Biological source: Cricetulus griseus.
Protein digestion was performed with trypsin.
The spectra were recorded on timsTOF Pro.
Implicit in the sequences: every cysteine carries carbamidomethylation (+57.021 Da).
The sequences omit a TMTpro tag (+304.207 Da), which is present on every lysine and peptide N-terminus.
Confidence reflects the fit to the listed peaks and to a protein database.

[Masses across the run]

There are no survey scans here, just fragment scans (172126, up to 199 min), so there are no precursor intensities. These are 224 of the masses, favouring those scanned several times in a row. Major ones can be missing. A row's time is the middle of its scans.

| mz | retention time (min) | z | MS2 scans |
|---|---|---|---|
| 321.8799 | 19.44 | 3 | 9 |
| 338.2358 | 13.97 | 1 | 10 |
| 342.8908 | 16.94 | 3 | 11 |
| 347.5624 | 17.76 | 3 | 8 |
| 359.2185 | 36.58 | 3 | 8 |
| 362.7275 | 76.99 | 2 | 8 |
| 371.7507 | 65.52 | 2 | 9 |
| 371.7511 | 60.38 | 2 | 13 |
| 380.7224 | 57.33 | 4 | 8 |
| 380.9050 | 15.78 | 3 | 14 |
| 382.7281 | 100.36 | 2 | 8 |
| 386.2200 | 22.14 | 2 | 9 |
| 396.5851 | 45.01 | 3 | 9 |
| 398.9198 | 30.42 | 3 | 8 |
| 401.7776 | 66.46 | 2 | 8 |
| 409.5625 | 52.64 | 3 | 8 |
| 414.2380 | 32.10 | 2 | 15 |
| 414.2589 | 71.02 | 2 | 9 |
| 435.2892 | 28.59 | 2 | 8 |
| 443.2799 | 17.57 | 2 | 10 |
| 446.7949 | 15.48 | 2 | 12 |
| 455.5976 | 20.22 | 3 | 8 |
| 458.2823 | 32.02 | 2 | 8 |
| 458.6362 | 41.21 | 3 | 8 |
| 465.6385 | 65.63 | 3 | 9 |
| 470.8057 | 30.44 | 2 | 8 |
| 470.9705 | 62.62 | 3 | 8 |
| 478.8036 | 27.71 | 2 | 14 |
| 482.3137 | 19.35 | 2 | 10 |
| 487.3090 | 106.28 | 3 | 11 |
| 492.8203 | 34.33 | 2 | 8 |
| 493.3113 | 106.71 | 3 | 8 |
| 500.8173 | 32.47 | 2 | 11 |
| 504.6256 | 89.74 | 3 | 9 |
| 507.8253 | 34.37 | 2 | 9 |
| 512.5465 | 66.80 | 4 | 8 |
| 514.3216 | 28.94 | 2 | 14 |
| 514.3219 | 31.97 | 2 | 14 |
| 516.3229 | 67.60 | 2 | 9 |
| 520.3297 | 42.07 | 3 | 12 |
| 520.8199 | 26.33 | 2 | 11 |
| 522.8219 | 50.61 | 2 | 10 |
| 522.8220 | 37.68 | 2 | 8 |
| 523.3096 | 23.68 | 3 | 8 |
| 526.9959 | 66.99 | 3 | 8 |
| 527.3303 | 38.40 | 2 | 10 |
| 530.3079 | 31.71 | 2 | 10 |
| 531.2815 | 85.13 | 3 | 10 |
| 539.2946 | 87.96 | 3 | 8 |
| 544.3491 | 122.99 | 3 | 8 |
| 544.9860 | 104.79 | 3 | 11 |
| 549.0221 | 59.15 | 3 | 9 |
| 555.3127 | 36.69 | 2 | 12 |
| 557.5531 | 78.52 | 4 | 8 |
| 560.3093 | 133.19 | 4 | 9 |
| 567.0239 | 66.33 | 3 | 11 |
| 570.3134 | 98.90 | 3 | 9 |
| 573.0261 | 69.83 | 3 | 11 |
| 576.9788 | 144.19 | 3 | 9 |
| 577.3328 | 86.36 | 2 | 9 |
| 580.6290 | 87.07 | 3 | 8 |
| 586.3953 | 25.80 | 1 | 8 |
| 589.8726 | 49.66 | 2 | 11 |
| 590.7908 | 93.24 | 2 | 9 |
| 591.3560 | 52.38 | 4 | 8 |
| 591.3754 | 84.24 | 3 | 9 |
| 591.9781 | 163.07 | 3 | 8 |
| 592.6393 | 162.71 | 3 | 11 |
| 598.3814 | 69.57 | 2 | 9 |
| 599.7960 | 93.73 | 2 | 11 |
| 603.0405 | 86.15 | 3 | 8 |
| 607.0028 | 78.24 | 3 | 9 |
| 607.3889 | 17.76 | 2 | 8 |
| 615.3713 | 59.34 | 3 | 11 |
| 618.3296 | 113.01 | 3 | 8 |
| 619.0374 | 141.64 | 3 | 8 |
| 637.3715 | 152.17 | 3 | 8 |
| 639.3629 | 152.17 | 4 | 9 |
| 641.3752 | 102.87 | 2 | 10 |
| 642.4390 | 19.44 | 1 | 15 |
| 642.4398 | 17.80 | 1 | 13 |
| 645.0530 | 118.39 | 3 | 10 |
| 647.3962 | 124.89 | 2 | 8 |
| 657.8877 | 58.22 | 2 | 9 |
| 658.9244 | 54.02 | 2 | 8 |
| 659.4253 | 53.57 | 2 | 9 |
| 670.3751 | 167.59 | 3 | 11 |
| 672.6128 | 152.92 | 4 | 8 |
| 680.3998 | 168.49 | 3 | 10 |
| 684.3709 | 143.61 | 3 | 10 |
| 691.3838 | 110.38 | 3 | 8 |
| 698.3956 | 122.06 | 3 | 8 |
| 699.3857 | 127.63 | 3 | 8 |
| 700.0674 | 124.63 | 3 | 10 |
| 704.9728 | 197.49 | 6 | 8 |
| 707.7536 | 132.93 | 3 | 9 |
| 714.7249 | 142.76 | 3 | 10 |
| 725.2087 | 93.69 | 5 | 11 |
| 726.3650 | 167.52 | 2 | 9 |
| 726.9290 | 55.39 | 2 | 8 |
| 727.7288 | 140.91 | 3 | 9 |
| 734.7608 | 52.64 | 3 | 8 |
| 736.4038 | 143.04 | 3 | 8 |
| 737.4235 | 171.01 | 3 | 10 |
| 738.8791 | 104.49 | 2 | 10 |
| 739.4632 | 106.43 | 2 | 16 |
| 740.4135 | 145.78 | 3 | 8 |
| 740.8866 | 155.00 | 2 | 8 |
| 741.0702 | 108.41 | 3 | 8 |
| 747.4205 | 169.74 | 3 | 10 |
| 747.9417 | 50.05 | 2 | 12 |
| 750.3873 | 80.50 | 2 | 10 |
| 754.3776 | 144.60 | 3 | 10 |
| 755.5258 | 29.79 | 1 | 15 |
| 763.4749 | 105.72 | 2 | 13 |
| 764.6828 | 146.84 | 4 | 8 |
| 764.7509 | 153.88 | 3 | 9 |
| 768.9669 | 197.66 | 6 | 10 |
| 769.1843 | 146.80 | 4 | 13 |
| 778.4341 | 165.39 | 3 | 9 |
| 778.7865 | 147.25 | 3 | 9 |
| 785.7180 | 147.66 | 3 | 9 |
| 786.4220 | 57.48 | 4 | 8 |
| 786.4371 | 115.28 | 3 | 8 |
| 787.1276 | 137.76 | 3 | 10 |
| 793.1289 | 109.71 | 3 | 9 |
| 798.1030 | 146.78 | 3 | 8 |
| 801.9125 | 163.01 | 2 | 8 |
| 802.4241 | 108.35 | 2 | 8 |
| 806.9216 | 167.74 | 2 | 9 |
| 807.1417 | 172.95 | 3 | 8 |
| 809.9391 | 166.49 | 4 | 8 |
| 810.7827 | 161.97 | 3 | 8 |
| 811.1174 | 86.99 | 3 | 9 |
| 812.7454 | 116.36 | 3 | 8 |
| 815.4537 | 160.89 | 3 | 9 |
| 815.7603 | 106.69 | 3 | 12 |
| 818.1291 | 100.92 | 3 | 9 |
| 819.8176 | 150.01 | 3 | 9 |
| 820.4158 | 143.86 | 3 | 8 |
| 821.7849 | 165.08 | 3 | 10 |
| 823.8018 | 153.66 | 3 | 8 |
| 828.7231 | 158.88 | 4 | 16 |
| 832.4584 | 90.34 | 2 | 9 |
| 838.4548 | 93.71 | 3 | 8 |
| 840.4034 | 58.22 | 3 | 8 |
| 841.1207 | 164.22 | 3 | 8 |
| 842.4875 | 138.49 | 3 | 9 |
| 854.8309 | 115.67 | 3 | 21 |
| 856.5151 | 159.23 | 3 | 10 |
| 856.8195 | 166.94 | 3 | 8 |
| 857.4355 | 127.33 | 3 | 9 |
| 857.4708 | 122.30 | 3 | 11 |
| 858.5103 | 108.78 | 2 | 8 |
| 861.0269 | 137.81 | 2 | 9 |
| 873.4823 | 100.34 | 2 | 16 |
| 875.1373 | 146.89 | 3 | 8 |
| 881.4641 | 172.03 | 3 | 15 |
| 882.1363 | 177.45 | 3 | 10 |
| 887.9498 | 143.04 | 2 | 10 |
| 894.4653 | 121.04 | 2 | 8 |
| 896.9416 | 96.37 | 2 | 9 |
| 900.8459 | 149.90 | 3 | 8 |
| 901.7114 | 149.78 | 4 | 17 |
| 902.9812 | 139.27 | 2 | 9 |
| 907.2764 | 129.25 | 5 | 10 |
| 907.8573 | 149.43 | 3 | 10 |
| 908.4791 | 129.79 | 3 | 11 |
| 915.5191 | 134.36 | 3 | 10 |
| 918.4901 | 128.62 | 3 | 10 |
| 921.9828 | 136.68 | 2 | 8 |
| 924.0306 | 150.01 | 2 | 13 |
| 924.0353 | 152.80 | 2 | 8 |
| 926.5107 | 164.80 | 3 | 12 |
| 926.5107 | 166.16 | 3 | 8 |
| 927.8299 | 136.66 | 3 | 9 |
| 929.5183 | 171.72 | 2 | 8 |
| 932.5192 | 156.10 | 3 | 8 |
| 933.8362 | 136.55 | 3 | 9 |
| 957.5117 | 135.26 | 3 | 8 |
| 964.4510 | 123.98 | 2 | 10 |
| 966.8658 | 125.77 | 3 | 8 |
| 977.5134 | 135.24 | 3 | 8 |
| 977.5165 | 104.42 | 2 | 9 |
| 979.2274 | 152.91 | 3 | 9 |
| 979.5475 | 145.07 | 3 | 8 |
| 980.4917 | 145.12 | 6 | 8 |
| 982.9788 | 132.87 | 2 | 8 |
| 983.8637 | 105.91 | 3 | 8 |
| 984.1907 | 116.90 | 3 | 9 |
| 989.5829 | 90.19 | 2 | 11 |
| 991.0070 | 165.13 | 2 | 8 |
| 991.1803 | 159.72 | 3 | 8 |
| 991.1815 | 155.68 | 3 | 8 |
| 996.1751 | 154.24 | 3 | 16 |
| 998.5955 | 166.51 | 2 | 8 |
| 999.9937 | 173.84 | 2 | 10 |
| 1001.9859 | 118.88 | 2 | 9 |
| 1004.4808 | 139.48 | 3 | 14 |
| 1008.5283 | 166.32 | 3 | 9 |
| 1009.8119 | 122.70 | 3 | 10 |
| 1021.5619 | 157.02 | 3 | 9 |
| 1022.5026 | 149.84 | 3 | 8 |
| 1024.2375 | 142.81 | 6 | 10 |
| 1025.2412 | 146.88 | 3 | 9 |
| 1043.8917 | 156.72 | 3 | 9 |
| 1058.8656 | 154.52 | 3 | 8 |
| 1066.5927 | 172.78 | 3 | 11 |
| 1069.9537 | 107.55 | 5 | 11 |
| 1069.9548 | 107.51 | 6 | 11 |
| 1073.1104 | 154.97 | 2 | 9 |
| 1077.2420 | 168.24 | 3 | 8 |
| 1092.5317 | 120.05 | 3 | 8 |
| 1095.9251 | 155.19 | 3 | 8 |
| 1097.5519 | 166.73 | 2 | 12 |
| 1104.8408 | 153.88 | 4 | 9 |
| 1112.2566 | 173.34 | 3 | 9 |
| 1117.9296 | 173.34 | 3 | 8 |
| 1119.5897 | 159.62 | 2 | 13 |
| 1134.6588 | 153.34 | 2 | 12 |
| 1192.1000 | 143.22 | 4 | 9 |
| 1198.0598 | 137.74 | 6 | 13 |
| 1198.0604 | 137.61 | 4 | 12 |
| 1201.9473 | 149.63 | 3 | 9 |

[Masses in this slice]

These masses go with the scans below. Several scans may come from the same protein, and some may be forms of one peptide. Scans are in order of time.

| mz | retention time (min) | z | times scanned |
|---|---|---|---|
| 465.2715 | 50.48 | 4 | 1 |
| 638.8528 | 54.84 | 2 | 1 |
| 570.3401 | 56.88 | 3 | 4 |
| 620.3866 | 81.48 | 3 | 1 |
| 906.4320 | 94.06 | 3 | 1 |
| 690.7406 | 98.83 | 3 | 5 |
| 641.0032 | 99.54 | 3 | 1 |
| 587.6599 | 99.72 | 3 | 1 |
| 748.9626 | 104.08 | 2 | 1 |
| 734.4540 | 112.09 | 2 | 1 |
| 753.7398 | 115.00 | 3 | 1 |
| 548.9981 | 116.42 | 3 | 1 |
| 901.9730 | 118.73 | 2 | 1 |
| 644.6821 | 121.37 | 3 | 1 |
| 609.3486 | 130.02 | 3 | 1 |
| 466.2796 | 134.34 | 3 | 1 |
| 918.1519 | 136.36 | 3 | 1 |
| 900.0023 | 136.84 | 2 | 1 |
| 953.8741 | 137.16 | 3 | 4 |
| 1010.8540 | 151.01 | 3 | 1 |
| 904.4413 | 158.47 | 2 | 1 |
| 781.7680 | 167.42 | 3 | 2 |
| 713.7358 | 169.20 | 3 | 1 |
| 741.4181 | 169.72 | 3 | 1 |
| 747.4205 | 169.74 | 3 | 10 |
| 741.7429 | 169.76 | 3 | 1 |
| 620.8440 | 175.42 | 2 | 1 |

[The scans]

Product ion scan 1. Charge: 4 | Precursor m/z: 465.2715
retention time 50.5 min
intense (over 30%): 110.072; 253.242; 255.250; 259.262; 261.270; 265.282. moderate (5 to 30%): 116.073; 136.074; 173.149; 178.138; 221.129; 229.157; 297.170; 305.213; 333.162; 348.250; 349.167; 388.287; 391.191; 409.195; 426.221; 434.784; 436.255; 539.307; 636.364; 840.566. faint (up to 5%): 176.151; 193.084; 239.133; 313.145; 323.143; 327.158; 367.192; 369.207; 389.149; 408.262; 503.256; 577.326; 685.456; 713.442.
Rank 1: MKPQEPIHNR (confidence 0.98)
Interpreted peaks:
m/z 426.221: y3+ +HNR
m/z 539.307: y4+ +I
m/z 636.364: y5+ +P
m/z 436.255: b1+ +M
m/z 434.784: b2++ +K
m/z 409.195: y3-NH3+
m/z 408.262: a1+
m/z 840.566: a2+
m/z 110.072: H immonium
m/z 305.213: cleaved tag

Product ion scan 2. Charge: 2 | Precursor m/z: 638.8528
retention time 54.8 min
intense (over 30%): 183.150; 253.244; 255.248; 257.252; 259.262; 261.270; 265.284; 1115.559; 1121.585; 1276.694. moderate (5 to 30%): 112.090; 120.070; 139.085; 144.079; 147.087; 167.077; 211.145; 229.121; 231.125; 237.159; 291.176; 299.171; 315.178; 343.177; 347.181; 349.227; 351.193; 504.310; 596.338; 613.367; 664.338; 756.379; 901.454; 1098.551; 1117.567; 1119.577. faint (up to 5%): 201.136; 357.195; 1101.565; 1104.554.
Rank 1: AQCPIVER (confidence 0.90)
Interpreted peaks:
m/z 613.367: y5+
m/z 901.454: y7+ +QC
m/z 504.310: b2+ +AQ
m/z 664.338: b3+ +C
m/z 596.338: y5-NH3+
m/z 756.379: y6-NH3+
m/z 1276.694: parent+

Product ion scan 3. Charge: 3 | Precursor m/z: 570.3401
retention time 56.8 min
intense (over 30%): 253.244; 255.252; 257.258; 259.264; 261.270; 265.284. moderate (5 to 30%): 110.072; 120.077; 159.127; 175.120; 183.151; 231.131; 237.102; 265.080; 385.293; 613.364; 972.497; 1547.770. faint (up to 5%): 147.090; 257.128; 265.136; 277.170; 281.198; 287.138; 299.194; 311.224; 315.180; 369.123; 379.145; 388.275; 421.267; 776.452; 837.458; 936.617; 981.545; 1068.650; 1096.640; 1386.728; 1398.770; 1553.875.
Against scan 2, the neutral mass is about 432.31 Da heavier. The peaks in common include scan 2's y5+. Shifted by that mass: that scan's b2+ to 936.617 (b3+ here), b3+ to 1096.640 (b4+ here).
Rank 1: KAQCPIVER (confidence 0.90)
Interpreted peaks:
m/z 175.120: y1+ +R
m/z 613.364: y5+
m/z 972.497: y8+ +AQC
m/z 936.617: b3+ +KAQ
m/z 1096.640: b4+ +C
m/z 287.138: y2-NH3+
m/z 1068.650: a4+

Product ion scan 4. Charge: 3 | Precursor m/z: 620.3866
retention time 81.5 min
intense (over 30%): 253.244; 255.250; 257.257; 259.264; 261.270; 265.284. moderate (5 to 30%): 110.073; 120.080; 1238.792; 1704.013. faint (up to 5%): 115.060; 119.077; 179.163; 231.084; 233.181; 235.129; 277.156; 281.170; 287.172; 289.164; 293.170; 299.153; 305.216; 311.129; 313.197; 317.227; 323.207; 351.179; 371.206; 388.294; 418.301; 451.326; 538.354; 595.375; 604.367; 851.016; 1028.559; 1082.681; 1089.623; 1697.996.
Rank 1: IADKVESGK (confidence 0.90)
Interpreted peaks:
m/z 451.326: y1+ +K
m/z 595.375: y3+ +SG
m/z 418.301: b1+ +I
m/z 604.367: b3+ +AD
m/z 305.216: cleaved tag

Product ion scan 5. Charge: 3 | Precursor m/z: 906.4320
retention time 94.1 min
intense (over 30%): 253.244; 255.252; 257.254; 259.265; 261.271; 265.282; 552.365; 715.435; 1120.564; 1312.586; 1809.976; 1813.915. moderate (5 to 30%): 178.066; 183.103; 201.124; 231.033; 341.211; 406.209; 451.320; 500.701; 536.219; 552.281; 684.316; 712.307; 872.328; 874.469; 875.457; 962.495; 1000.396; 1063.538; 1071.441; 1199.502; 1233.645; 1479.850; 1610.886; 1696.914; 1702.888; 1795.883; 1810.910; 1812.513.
Rank 1: CSCCQAQLGDIGTSCYTK (confidence 0.99)
Interpreted peaks:
m/z 451.320: y1+ +K
m/z 552.365: y2+ +T
m/z 715.435: y3+ +Y
m/z 875.457: y4+ +C
m/z 962.495: y5+ +S
m/z 1063.538: y6+ +T
m/z 1120.564: y7+ +G
m/z 1233.645: y8+ +I
m/z 552.281: b2+ +CS
m/z 712.307: b3+ +C
m/z 872.328: b4+ +C
m/z 1000.396: b5+ +Q
m/z 1071.441: b6+ +A
m/z 1199.502: b7+ +Q
m/z 1312.586: b8+ +L
m/z 684.316: a3+

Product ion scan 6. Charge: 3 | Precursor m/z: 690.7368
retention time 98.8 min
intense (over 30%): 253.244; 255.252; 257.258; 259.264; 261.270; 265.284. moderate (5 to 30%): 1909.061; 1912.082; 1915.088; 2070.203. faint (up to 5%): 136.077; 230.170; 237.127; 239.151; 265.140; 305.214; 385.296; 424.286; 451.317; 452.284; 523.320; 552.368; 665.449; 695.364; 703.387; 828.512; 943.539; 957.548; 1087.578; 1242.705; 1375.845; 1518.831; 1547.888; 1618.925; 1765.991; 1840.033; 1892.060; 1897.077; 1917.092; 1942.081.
Rank 1: FAGDKDYLTK (confidence 0.90)
Interpreted peaks:
m/z 451.317: y1+ +K
m/z 552.368: y2+ +T
m/z 665.449: y3+ +L
m/z 828.512: y4+ +Y
m/z 943.539: y5+ +D
m/z 1375.845: y6+ +K
m/z 1547.888: y8+ +GD
m/z 1618.925: y9+ +A
m/z 452.284: b1+ +F
m/z 523.320: b2+ +A
m/z 695.364: b4+ +GD
m/z 1242.705: b6+ +KD
m/z 703.387: b7++ +Y
m/z 1518.831: b8+ +L
m/z 424.286: a1+
m/z 2070.203: parent+
m/z 136.077: Y immonium
m/z 305.214: cleaved tag

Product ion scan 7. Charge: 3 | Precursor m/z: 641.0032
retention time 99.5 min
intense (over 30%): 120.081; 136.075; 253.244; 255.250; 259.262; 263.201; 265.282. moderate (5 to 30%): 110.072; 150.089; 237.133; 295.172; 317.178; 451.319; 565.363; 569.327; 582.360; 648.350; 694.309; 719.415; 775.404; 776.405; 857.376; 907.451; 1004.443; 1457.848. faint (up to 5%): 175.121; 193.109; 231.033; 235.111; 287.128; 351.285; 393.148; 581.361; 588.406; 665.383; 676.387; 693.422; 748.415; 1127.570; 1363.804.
Rank 1: CNDYFVVHMK (confidence 0.99)
Interpreted peaks:
m/z 451.319: y1+ +K
m/z 582.360: y2+ +M
m/z 719.415: y3+ +H
m/z 694.309: b3+ +CND
m/z 857.376: b4+ +Y
m/z 1004.443: b5+ +F
m/z 110.072: H immonium
m/z 120.081: F immonium
m/z 136.075: Y immonium

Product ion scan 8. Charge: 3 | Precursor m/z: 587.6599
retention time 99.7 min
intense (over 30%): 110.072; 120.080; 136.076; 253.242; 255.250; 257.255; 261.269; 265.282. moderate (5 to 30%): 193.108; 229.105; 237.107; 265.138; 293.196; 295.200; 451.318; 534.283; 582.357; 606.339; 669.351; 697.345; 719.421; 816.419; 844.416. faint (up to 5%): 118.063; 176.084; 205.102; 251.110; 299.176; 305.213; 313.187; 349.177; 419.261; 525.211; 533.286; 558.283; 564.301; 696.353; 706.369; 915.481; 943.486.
Relative to scan 7, the neutral mass is about 160.03 Da lighter. The peaks in common include scan 7's y1+, y2+ and y3+. Moved by the same mass: scan 7's b3+ to 534.283 (b2+ here), b4+ to 697.345 (b3+ here), b5+ to 844.416 (b4+ here).
Rank 1: NDYFVVHMK (confidence 0.99)
Interpreted peaks:
m/z 451.318: y1+ +K
m/z 582.357: y2+ +M
m/z 719.421: y3+ +H
m/z 419.261: b1+ +N
m/z 534.283: b2+ +D
m/z 697.345: b3+ +Y
m/z 844.416: b4+ +F
m/z 943.486: b5+ +V
m/z 669.351: a3+
m/z 816.419: a4+
m/z 110.072: H immonium
m/z 120.080: F immonium
m/z 136.076: Y immonium
m/z 305.213: cleaved tag

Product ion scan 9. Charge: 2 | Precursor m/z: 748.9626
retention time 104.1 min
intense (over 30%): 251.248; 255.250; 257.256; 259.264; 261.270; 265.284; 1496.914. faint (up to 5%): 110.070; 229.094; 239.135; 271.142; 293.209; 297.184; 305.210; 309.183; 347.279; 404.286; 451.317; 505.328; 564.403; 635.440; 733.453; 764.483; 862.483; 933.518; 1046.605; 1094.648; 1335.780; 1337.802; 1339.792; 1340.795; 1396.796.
Rank 1: TDEIVALK (confidence 0.60); AIGRCAIK (confidence 0.10)
Interpreted peaks, assuming the first:
m/z 451.317: y1+ +K
m/z 564.403: y2+ +L
m/z 635.440: y3+ +A
m/z 862.483: b5+
m/z 933.518: b6+ +A
m/z 1046.605: b7+ +L
m/z 1496.914: parent+

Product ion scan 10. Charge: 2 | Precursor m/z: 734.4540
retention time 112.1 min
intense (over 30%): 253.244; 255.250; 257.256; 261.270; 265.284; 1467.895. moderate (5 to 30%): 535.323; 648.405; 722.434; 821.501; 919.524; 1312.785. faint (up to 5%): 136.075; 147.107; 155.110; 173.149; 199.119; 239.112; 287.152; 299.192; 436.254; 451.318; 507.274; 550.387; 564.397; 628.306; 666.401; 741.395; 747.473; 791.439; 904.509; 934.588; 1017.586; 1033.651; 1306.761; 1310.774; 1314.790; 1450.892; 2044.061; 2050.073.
Rank 1: SDLGNLLK (confidence 0.90)
Interpreted peaks:
m/z 451.318: y1+ +K
m/z 564.397: y2+ +L
m/z 507.274: b2+ +SD
m/z 904.509: b6+
m/z 1017.586: b7+ +L
m/z 1467.895: parent+
Apparently also in the isolation window: MVLVGDVK, 2+, precursor 734.95. Ions: b2+ 535.323, y2+ 550.387, b3+ 648.405, y4+ 722.434, b4+ 747.473, y5+ 821.501, b6+ 919.524, y6+ 934.588, y7+ 1033.651

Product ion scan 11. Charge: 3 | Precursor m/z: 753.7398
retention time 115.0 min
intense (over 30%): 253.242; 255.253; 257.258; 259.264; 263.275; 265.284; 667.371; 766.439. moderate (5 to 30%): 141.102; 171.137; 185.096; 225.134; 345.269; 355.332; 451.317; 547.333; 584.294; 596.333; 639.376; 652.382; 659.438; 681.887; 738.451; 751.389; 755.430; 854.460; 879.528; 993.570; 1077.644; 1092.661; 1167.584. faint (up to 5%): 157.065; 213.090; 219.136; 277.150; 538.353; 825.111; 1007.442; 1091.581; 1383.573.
Rank 1: FSGAVLNVPDTSDNSK (confidence 0.99)
Interpreted peaks:
m/z 451.317: y1+ +K
m/z 538.353: y2+ +S
m/z 652.382: y3+ +N
m/z 854.460: y5+ +SD
m/z 1167.584: y8+ +PDT
m/z 584.294: y8++
m/z 596.333: b3+ +FSG
m/z 667.371: b4+ +A
m/z 766.439: b5+ +V
m/z 879.528: b6+ +L
m/z 993.570: b7+ +N
m/z 639.376: a4+
m/z 738.451: a5+

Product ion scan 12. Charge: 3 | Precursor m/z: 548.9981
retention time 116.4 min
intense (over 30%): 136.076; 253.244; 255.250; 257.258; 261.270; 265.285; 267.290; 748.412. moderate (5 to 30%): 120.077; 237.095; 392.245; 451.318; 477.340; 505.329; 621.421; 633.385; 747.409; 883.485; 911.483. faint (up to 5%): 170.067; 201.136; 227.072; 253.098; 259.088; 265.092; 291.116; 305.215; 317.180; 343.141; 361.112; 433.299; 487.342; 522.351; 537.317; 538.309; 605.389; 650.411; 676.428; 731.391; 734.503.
Rank 1: SLQDYIAVK (confidence 0.99)
Interpreted peaks:
m/z 451.318: y1+ +K
m/z 621.421: y3+ +AV
m/z 734.503: y4+ +I
m/z 392.245: b1+ +S
m/z 505.329: b2+ +L
m/z 633.385: b3+ +Q
m/z 748.412: b4+ +D
m/z 911.483: b5+ +Y
m/z 731.391: b4-NH3+
m/z 605.389: a3+
m/z 883.485: a5+
m/z 136.076: Y immonium
m/z 305.215: cleaved tag

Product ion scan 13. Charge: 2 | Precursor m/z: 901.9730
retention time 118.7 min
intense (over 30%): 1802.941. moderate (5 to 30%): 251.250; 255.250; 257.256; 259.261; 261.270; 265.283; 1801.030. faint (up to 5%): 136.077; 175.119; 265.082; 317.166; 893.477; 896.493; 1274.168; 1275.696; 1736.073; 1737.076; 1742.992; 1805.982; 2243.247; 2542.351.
Rank 1: DVTYICPFTGAVR (confidence 0.60)
Interpreted peaks:
m/z 175.119: y1+ +R
m/z 896.493: b5+
m/z 317.166: y6-NH3++
m/z 893.477: parent-NH3++
m/z 1802.941: parent+
m/z 136.077: Y immonium

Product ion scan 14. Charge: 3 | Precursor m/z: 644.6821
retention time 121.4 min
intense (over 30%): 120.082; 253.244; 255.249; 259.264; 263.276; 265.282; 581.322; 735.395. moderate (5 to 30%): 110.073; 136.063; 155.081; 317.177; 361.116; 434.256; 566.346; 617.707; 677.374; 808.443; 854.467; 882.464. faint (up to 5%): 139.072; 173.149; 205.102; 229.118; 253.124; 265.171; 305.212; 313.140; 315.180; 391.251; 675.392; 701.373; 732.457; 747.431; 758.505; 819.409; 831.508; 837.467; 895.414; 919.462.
Rank 1: EFPGFLENQKD (confidence 0.99)
Interpreted peaks:
m/z 566.346: y2+ +KD
m/z 808.443: y4+ +NQ
m/z 434.256: b1+ +E
m/z 581.322: b2+ +F
m/z 735.395: b4+ +PG
m/z 882.464: b5+ +F
m/z 677.374: y3-NH3+
m/z 854.467: a5+
m/z 120.082: F immonium
m/z 305.212: cleaved tag

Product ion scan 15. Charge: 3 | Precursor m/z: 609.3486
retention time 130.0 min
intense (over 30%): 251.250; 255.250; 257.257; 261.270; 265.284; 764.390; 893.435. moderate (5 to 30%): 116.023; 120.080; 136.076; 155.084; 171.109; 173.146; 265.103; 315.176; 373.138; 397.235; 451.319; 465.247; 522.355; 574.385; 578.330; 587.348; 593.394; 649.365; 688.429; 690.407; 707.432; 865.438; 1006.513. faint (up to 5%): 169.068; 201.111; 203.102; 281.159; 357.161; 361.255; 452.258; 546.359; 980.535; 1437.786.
Rank 1: CLADELINAAK (confidence 0.99)
Interpreted peaks:
m/z 451.319: y1+ +K
m/z 522.355: y2+ +A
m/z 593.394: y3+ +A
m/z 707.432: y4+ +N
m/z 465.247: b1+ +C
m/z 578.330: b2+ +L
m/z 649.365: b3+ +A
m/z 764.390: b4+ +D
m/z 893.435: b5+ +E
m/z 1006.513: b6+ +L
m/z 690.407: y4-NH3+
m/z 865.438: a5+

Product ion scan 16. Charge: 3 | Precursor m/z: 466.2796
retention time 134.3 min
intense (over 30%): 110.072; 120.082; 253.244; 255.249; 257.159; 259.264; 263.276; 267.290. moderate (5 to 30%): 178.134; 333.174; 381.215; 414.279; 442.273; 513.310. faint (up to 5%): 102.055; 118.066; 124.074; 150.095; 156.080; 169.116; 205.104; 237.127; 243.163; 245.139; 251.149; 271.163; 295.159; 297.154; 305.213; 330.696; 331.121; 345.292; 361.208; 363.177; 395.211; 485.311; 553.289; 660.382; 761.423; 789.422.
Rank 1: HAFEIIHLL (confidence 0.80)
Interpreted peaks:
m/z 442.273: b1+ +H
m/z 513.310: b2+ +A
m/z 257.159: b2++
m/z 660.382: b3+ +F
m/z 330.696: b3++
m/z 789.422: b4+ +E
m/z 395.211: b4++
m/z 414.279: a1+
m/z 485.311: a2+
m/z 761.423: a4+
m/z 251.149: internal-IH
m/z 102.055: E immonium
m/z 110.072: H immonium
m/z 120.082: F immonium
m/z 305.213: cleaved tag

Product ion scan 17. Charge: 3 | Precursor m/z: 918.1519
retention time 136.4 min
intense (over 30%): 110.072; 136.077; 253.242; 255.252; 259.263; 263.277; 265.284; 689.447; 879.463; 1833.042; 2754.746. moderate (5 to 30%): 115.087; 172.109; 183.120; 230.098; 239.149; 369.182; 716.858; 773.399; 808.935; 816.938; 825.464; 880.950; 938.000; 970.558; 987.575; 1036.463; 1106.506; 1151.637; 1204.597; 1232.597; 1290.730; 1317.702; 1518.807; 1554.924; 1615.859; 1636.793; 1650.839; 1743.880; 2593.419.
Rank 1: VMAEANHFIDLSQIPCNGK (confidence 0.90)
Interpreted peaks:
m/z 879.463: y5+
m/z 1204.597: b8+
m/z 1317.702: b9+ +I
m/z 716.858: b10++ +D
m/z 773.399: b11++ +L
m/z 816.938: b12++ +S
m/z 880.950: b13++ +Q
m/z 1743.880: b13-NH3+
m/z 110.072: H immonium

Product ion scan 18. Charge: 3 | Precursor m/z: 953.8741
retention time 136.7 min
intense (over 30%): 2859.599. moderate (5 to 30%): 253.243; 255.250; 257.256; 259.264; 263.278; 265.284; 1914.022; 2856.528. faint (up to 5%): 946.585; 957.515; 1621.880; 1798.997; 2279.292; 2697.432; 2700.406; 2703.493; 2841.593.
Rank 1: EFPGFLENQKDPLAVDK (confidence 0.60)
Interpreted peaks:
m/z 946.585: y6+
m/z 2279.292: y15+
m/z 1798.997: b10+
m/z 1914.022: b11+ +D
m/z 957.515: b11++
m/z 2859.599: parent+

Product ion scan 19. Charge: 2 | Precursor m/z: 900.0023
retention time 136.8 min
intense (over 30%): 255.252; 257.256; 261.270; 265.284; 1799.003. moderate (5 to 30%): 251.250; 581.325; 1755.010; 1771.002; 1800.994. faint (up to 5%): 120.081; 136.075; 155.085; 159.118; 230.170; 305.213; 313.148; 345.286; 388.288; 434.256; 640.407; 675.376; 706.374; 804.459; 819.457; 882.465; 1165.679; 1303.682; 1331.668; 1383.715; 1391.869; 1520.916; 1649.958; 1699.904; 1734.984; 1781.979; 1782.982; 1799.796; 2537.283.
Rank 1: EFPGFLE[Dehydrated]NQK (confidence 0.40)
Interpreted peaks:
m/z 804.459: y4+
m/z 434.256: b1+ +E
m/z 581.325: b2+ +F
m/z 882.465: b5+ +PGF
m/z 1331.668: b9-NH3+
m/z 1799.003: parent+
m/z 120.081: F immonium
m/z 305.213: cleaved tag

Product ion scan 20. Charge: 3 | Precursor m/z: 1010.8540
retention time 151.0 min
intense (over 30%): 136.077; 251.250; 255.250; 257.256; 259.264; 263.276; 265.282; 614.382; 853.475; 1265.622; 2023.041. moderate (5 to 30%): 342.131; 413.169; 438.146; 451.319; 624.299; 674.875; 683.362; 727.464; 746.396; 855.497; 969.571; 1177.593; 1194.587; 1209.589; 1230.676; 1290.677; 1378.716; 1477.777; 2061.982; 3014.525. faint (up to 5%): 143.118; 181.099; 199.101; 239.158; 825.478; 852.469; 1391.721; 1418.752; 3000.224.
Rank 1: SQYGLPEDAIVYCNFNQLYK (confidence 0.99)
Interpreted peaks:
m/z 451.319: y1+ +K
m/z 614.382: y2+ +Y
m/z 727.464: y3+ +L
m/z 969.571: y5+ +NQ
m/z 1230.676: y7+ +NF
m/z 683.362: b3+ +SQY
m/z 853.475: b5+ +GL
m/z 1194.587: b8+ +PED
m/z 1265.622: b9+ +A
m/z 1378.716: b10+ +I
m/z 1477.777: b11+ +V
m/z 2061.982: b15+
m/z 825.478: a5+
m/z 342.131: internal-PED
m/z 438.146: internal-YCN
m/z 136.077: Y immonium

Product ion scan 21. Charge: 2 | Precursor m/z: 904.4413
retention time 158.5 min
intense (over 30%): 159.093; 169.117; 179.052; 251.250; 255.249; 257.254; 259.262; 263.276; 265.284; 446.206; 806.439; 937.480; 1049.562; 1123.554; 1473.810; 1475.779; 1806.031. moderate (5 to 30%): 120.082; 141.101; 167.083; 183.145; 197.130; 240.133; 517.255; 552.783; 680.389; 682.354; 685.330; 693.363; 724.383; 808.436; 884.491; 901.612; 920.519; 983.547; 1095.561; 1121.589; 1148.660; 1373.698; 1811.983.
Rank 1: MQELMWPAAPVAC (confidence 0.99)
Interpreted peaks:
m/z 179.052: y1+ +C
m/z 446.206: y4+ +PVA
m/z 685.330: y7+ +PAA
m/z 693.363: b3+ +MQE
m/z 806.439: b4+ +L
m/z 937.480: b5+ +M
m/z 1123.554: b6+ +W
m/z 1095.561: a6+
m/z 240.133: internal-PAA
m/z 159.093: W immonium

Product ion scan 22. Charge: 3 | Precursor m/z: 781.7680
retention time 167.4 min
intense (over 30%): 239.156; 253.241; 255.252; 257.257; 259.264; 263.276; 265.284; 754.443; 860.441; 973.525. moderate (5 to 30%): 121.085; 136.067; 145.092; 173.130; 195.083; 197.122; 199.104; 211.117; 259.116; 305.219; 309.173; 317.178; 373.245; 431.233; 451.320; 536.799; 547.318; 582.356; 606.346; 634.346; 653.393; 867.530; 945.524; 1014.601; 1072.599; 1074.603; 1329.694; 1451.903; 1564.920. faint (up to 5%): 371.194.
Rank 1: NQSPEIVQEFLTAMK (confidence 0.99)
Interpreted peaks:
m/z 451.320: y1+ +K
m/z 582.356: y2+ +M
m/z 653.393: y3+ +A
m/z 754.443: y4+ +T
m/z 867.530: y5+ +L
m/z 1014.601: y6+ +F
m/z 547.318: b2+ +NQ
m/z 634.346: b3+ +S
m/z 860.441: b5+ +PE
m/z 973.525: b6+ +I
m/z 1072.599: b7+ +V
m/z 1329.694: b9+ +QE
m/z 606.346: a3+
m/z 945.524: a6+

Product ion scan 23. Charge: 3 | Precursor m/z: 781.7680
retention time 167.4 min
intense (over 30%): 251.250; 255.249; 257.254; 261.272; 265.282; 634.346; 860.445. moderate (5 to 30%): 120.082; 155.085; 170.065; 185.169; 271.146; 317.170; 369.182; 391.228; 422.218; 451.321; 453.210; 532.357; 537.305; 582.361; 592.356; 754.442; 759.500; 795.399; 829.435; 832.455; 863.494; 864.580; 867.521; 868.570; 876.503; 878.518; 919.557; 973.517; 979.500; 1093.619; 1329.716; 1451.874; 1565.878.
Same precursor as scan 22 and at about the same time. Recurring here: that scan's b3+, b5+, b6+, b9+, y1+, y2+, y4+ and y5+.
Rank 1: NQSPEIVQEFLTAMK (confidence 0.99)
Interpreted peaks:
m/z 451.321: y1+ +K
m/z 582.361: y2+ +M
m/z 754.442: y4+ +TA
m/z 867.521: y5+ +L
m/z 634.346: b3+ +NQS
m/z 860.445: b5+ +PE
m/z 973.517: b6+ +I
m/z 1329.716: b9+ +VQE
m/z 120.082: F immonium

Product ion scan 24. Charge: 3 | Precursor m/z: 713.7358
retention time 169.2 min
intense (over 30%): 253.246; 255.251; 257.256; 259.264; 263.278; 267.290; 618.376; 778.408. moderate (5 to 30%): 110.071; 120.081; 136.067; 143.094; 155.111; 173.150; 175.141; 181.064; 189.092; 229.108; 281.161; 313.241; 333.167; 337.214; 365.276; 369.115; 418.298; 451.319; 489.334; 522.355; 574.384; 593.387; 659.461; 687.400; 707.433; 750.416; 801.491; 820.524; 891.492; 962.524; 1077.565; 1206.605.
Compared with scan 15, this peptide measures about 313.16 Da heavier. Shared peaks include that scan's y1+, y2+, y3+ and y4+. Shifted by that mass: that scan's b1+ to 778.408 (b4+ here), b2+ to 891.492 (b5+ here), b3+ to 962.524 (b6+ here), b4+ to 1077.565 (b7+ here), b5+ to 1206.605 (b8+ here).
Rank 1: IAECLADELINAAK (confidence 0.99)
Interpreted peaks:
m/z 451.319: y1+ +K
m/z 522.355: y2+ +A
m/z 593.387: y3+ +A
m/z 707.433: y4+ +N
m/z 820.524: y5+ +I
m/z 418.298: b1+ +I
m/z 489.334: b2+ +A
m/z 618.376: b3+ +E
m/z 778.408: b4+ +C
m/z 891.492: b5+ +L
m/z 962.524: b6+ +A
m/z 1077.565: b7+ +D
m/z 1206.605: b8+ +E
m/z 750.416: a4+

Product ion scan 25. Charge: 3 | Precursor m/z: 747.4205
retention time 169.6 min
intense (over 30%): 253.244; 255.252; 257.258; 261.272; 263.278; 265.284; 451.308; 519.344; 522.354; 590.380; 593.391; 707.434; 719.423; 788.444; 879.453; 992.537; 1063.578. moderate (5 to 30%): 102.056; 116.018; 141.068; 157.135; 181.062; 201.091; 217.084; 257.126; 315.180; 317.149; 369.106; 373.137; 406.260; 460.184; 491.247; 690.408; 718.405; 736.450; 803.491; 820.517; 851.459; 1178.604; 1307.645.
Compared with scan 24, this peptide measures about 101.05 Da heavier. Shared peaks include scan 24's y2+, y3+, y4+ and y5+. Shifted by that mass: scan 24's b1+ to 519.344 (b2+ here), b2+ to 590.380 (b3+ here), b3+ to 719.423 (b4+ here), b4+ to 879.453 (b5+ here), b5+ to 992.537 (b6+ here).
Rank 1: TIAECLADELINAAK (confidence 0.99)
Interpreted peaks:
m/z 522.354: y2+ +AK
m/z 593.391: y3+ +A
m/z 707.434: y4+ +N
m/z 820.517: y5+ +I
m/z 406.260: b1+ +T
m/z 519.344: b2+ +I
m/z 590.380: b3+ +A
m/z 719.423: b4+ +E
m/z 879.453: b5+ +C
m/z 992.537: b6+ +L
m/z 1063.578: b7+ +A
m/z 1178.604: b8+ +D
m/z 1307.645: b9+ +E
m/z 690.408: y4-NH3+
m/z 803.491: y5-NH3+
m/z 851.459: a5+
m/z 460.184: internal-CLAD
m/z 102.056: E immonium

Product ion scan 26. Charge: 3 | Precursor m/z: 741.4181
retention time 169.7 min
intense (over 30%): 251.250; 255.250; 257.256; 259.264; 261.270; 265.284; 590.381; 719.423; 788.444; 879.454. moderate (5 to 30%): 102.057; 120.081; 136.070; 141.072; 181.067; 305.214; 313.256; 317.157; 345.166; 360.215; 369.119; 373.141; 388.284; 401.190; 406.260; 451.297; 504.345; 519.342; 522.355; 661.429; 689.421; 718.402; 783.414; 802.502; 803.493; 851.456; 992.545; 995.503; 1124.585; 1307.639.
Rank 1: unassigned

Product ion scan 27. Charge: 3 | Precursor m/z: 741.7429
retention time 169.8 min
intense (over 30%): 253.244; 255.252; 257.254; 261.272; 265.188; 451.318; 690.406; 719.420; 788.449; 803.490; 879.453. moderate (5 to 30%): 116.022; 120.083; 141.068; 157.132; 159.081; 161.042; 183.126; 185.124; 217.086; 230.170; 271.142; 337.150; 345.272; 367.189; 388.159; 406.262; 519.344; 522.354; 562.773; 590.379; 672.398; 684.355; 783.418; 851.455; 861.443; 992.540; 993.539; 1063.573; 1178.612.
Relative to scan 25, this peptide measures about 17.03 Da lighter. Shared peaks include scan 25's b2+, b3+, b4+, b5+, b6+, b7+, b8+ and y2+. Moved by the same mass: scan 25's y4+ to 690.406, y5+ to 803.490.
Rank 1: TIAECLADELIN[Ammonia-loss]AAK (confidence 0.75)
Interpreted peaks:
m/z 451.318: y1+ +K
m/z 522.354: y2+ +A
m/z 690.406: y4+ +N[Ammonia-loss]A
m/z 803.490: y5+ +I
m/z 406.262: b1+ +T
m/z 519.344: b2+ +I
m/z 590.379: b3+ +A
m/z 719.420: b4+ +E
m/z 879.453: b5+ +C
m/z 992.540: b6+ +L
m/z 1063.573: b7+ +A
m/z 1178.612: b8+ +D
m/z 672.398: y4-H2O+
m/z 861.443: b5-H2O+
m/z 851.455: a5+
m/z 993.539: b6+ isotope

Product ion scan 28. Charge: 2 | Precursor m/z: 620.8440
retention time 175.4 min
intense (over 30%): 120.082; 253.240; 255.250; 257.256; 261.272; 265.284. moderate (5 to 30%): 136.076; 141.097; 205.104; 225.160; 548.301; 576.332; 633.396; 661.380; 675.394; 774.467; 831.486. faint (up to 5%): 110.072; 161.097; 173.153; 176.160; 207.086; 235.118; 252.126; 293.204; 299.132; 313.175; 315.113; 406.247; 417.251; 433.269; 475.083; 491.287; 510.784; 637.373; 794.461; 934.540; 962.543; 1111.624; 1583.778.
Rank 1: no reliable match

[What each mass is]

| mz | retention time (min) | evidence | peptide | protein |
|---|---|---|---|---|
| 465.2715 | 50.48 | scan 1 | MKPQEPIHNR | Mtmr2 |
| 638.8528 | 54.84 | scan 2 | AQCPIVER | Rps5 |
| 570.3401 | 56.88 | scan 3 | KAQCPIVER | Rps5 |
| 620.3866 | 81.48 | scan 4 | IADKVESGK | Mtmr2 |
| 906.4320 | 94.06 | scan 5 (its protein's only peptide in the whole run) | CSCCQAQLGDIGTSCYTK | Lmo4 (rests on one peptide) |
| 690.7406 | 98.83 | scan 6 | FAGDKDYLTK | Protein S100-A10 (A0A061IKI0) |
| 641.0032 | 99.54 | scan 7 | CNDYFVVHMK | Protein S100-A10 (A0A061IKI0) |
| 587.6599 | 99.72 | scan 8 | NDYFVVHMK | Protein S100-A10 (A0A061IKI0) |
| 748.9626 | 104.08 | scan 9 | TDEIVALK (uncertain) | - |
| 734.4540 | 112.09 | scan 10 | SDLGNLLK | Ogt |
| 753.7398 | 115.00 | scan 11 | FSGAVLNVPDTSDNSK | Cdc42bpb |
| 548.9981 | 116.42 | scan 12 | SLQDYIAVK | Rps5 |
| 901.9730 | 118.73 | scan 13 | DVTYICPFTGAVR (uncertain) | Mtmr2, if the peptide is right |
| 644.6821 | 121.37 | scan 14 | EFPGFLENQKD | Protein S100-A10 (A0A061IKI0) |
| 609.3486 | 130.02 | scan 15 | CLADELINAAK | Rps5 |
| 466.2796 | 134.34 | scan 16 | HAFEIIHLL (uncertain) | Rps5, if the peptide is right |
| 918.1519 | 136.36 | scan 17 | VMAEANHFIDLSQIPCNGK | Ogt |
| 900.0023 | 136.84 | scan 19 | EFPGFLE[Dehydrated]NQK (only a guess) | Protein S100-A10 (A0A061IKI0), if the peptide is right |
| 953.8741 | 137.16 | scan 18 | EFPGFLENQKDPLAVDK (uncertain) | Protein S100-A10 (A0A061IKI0), if the peptide is right |
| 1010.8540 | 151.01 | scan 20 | SQYGLPEDAIVYCNFNQLYK | Ogt |
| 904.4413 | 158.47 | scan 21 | MQELMWPAAPVAC | Cdc42bpb |
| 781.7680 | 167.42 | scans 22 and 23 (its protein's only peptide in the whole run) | NQSPEIVQEFLTAMK | DNA-directed RNA polymerase III subunit RPC9 (G3IDU5) (rests on one peptide) |
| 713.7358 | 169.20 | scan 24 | IAECLADELINAAK | Rps5 |
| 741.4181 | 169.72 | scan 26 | unlabelled | - |
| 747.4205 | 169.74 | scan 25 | TIAECLADELINAAK | Rps5 |
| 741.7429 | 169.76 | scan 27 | TIAECLADELIN[Ammonia-loss]AAK (uncertain) | Rps5, if the peptide is right |
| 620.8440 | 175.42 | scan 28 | unlabelled | - |

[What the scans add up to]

- Scans 1 and 4: 2 peptides of Phosphatidylinositol-3,5-bisphosphate 3-phosphatase MTMR2 (Mtmr2, A0A9J7JR20). These scans cover residues 403-411 and 588-597 of its 644 residues. Scan 13 may belong here too.
- Scans 2, 3, 12, 15, 24 and 25: 6 peptides of Small ribosomal subunit protein uS7 (Rps5, A0A061HTF9). These scans cover residues 34-42, 63-71 and 168-182 of its 204 residues. Scans 16 and 27 may belong here too.
- Scans 6, 7, 8 and 14: 4 peptides of Protein S100-A10 (H671_1g3382, A0A061IKI0). These scans cover residues 71-80, 90-100 and 135-144 of its 187 residues. Scans 18 and 19 may belong here too.
- Scans 10, 17 and 20: 3 peptides of UDP-N-acetylglucosamine--peptide N-acetylglucosaminyltransferase 110 kDa subunit (Ogt, A0A8C2LUQ3). These scans cover residues 161-168, 605-623 and 833-852 of its 1046 residues.
- Scans 11 and 21: 2 peptides of Serine/threonine-protein kinase MRCK beta (Cdc42bpb, A0A9J7JRI3). These scans cover residues 1484-1496 and 1556-1571 of its 1739 residues.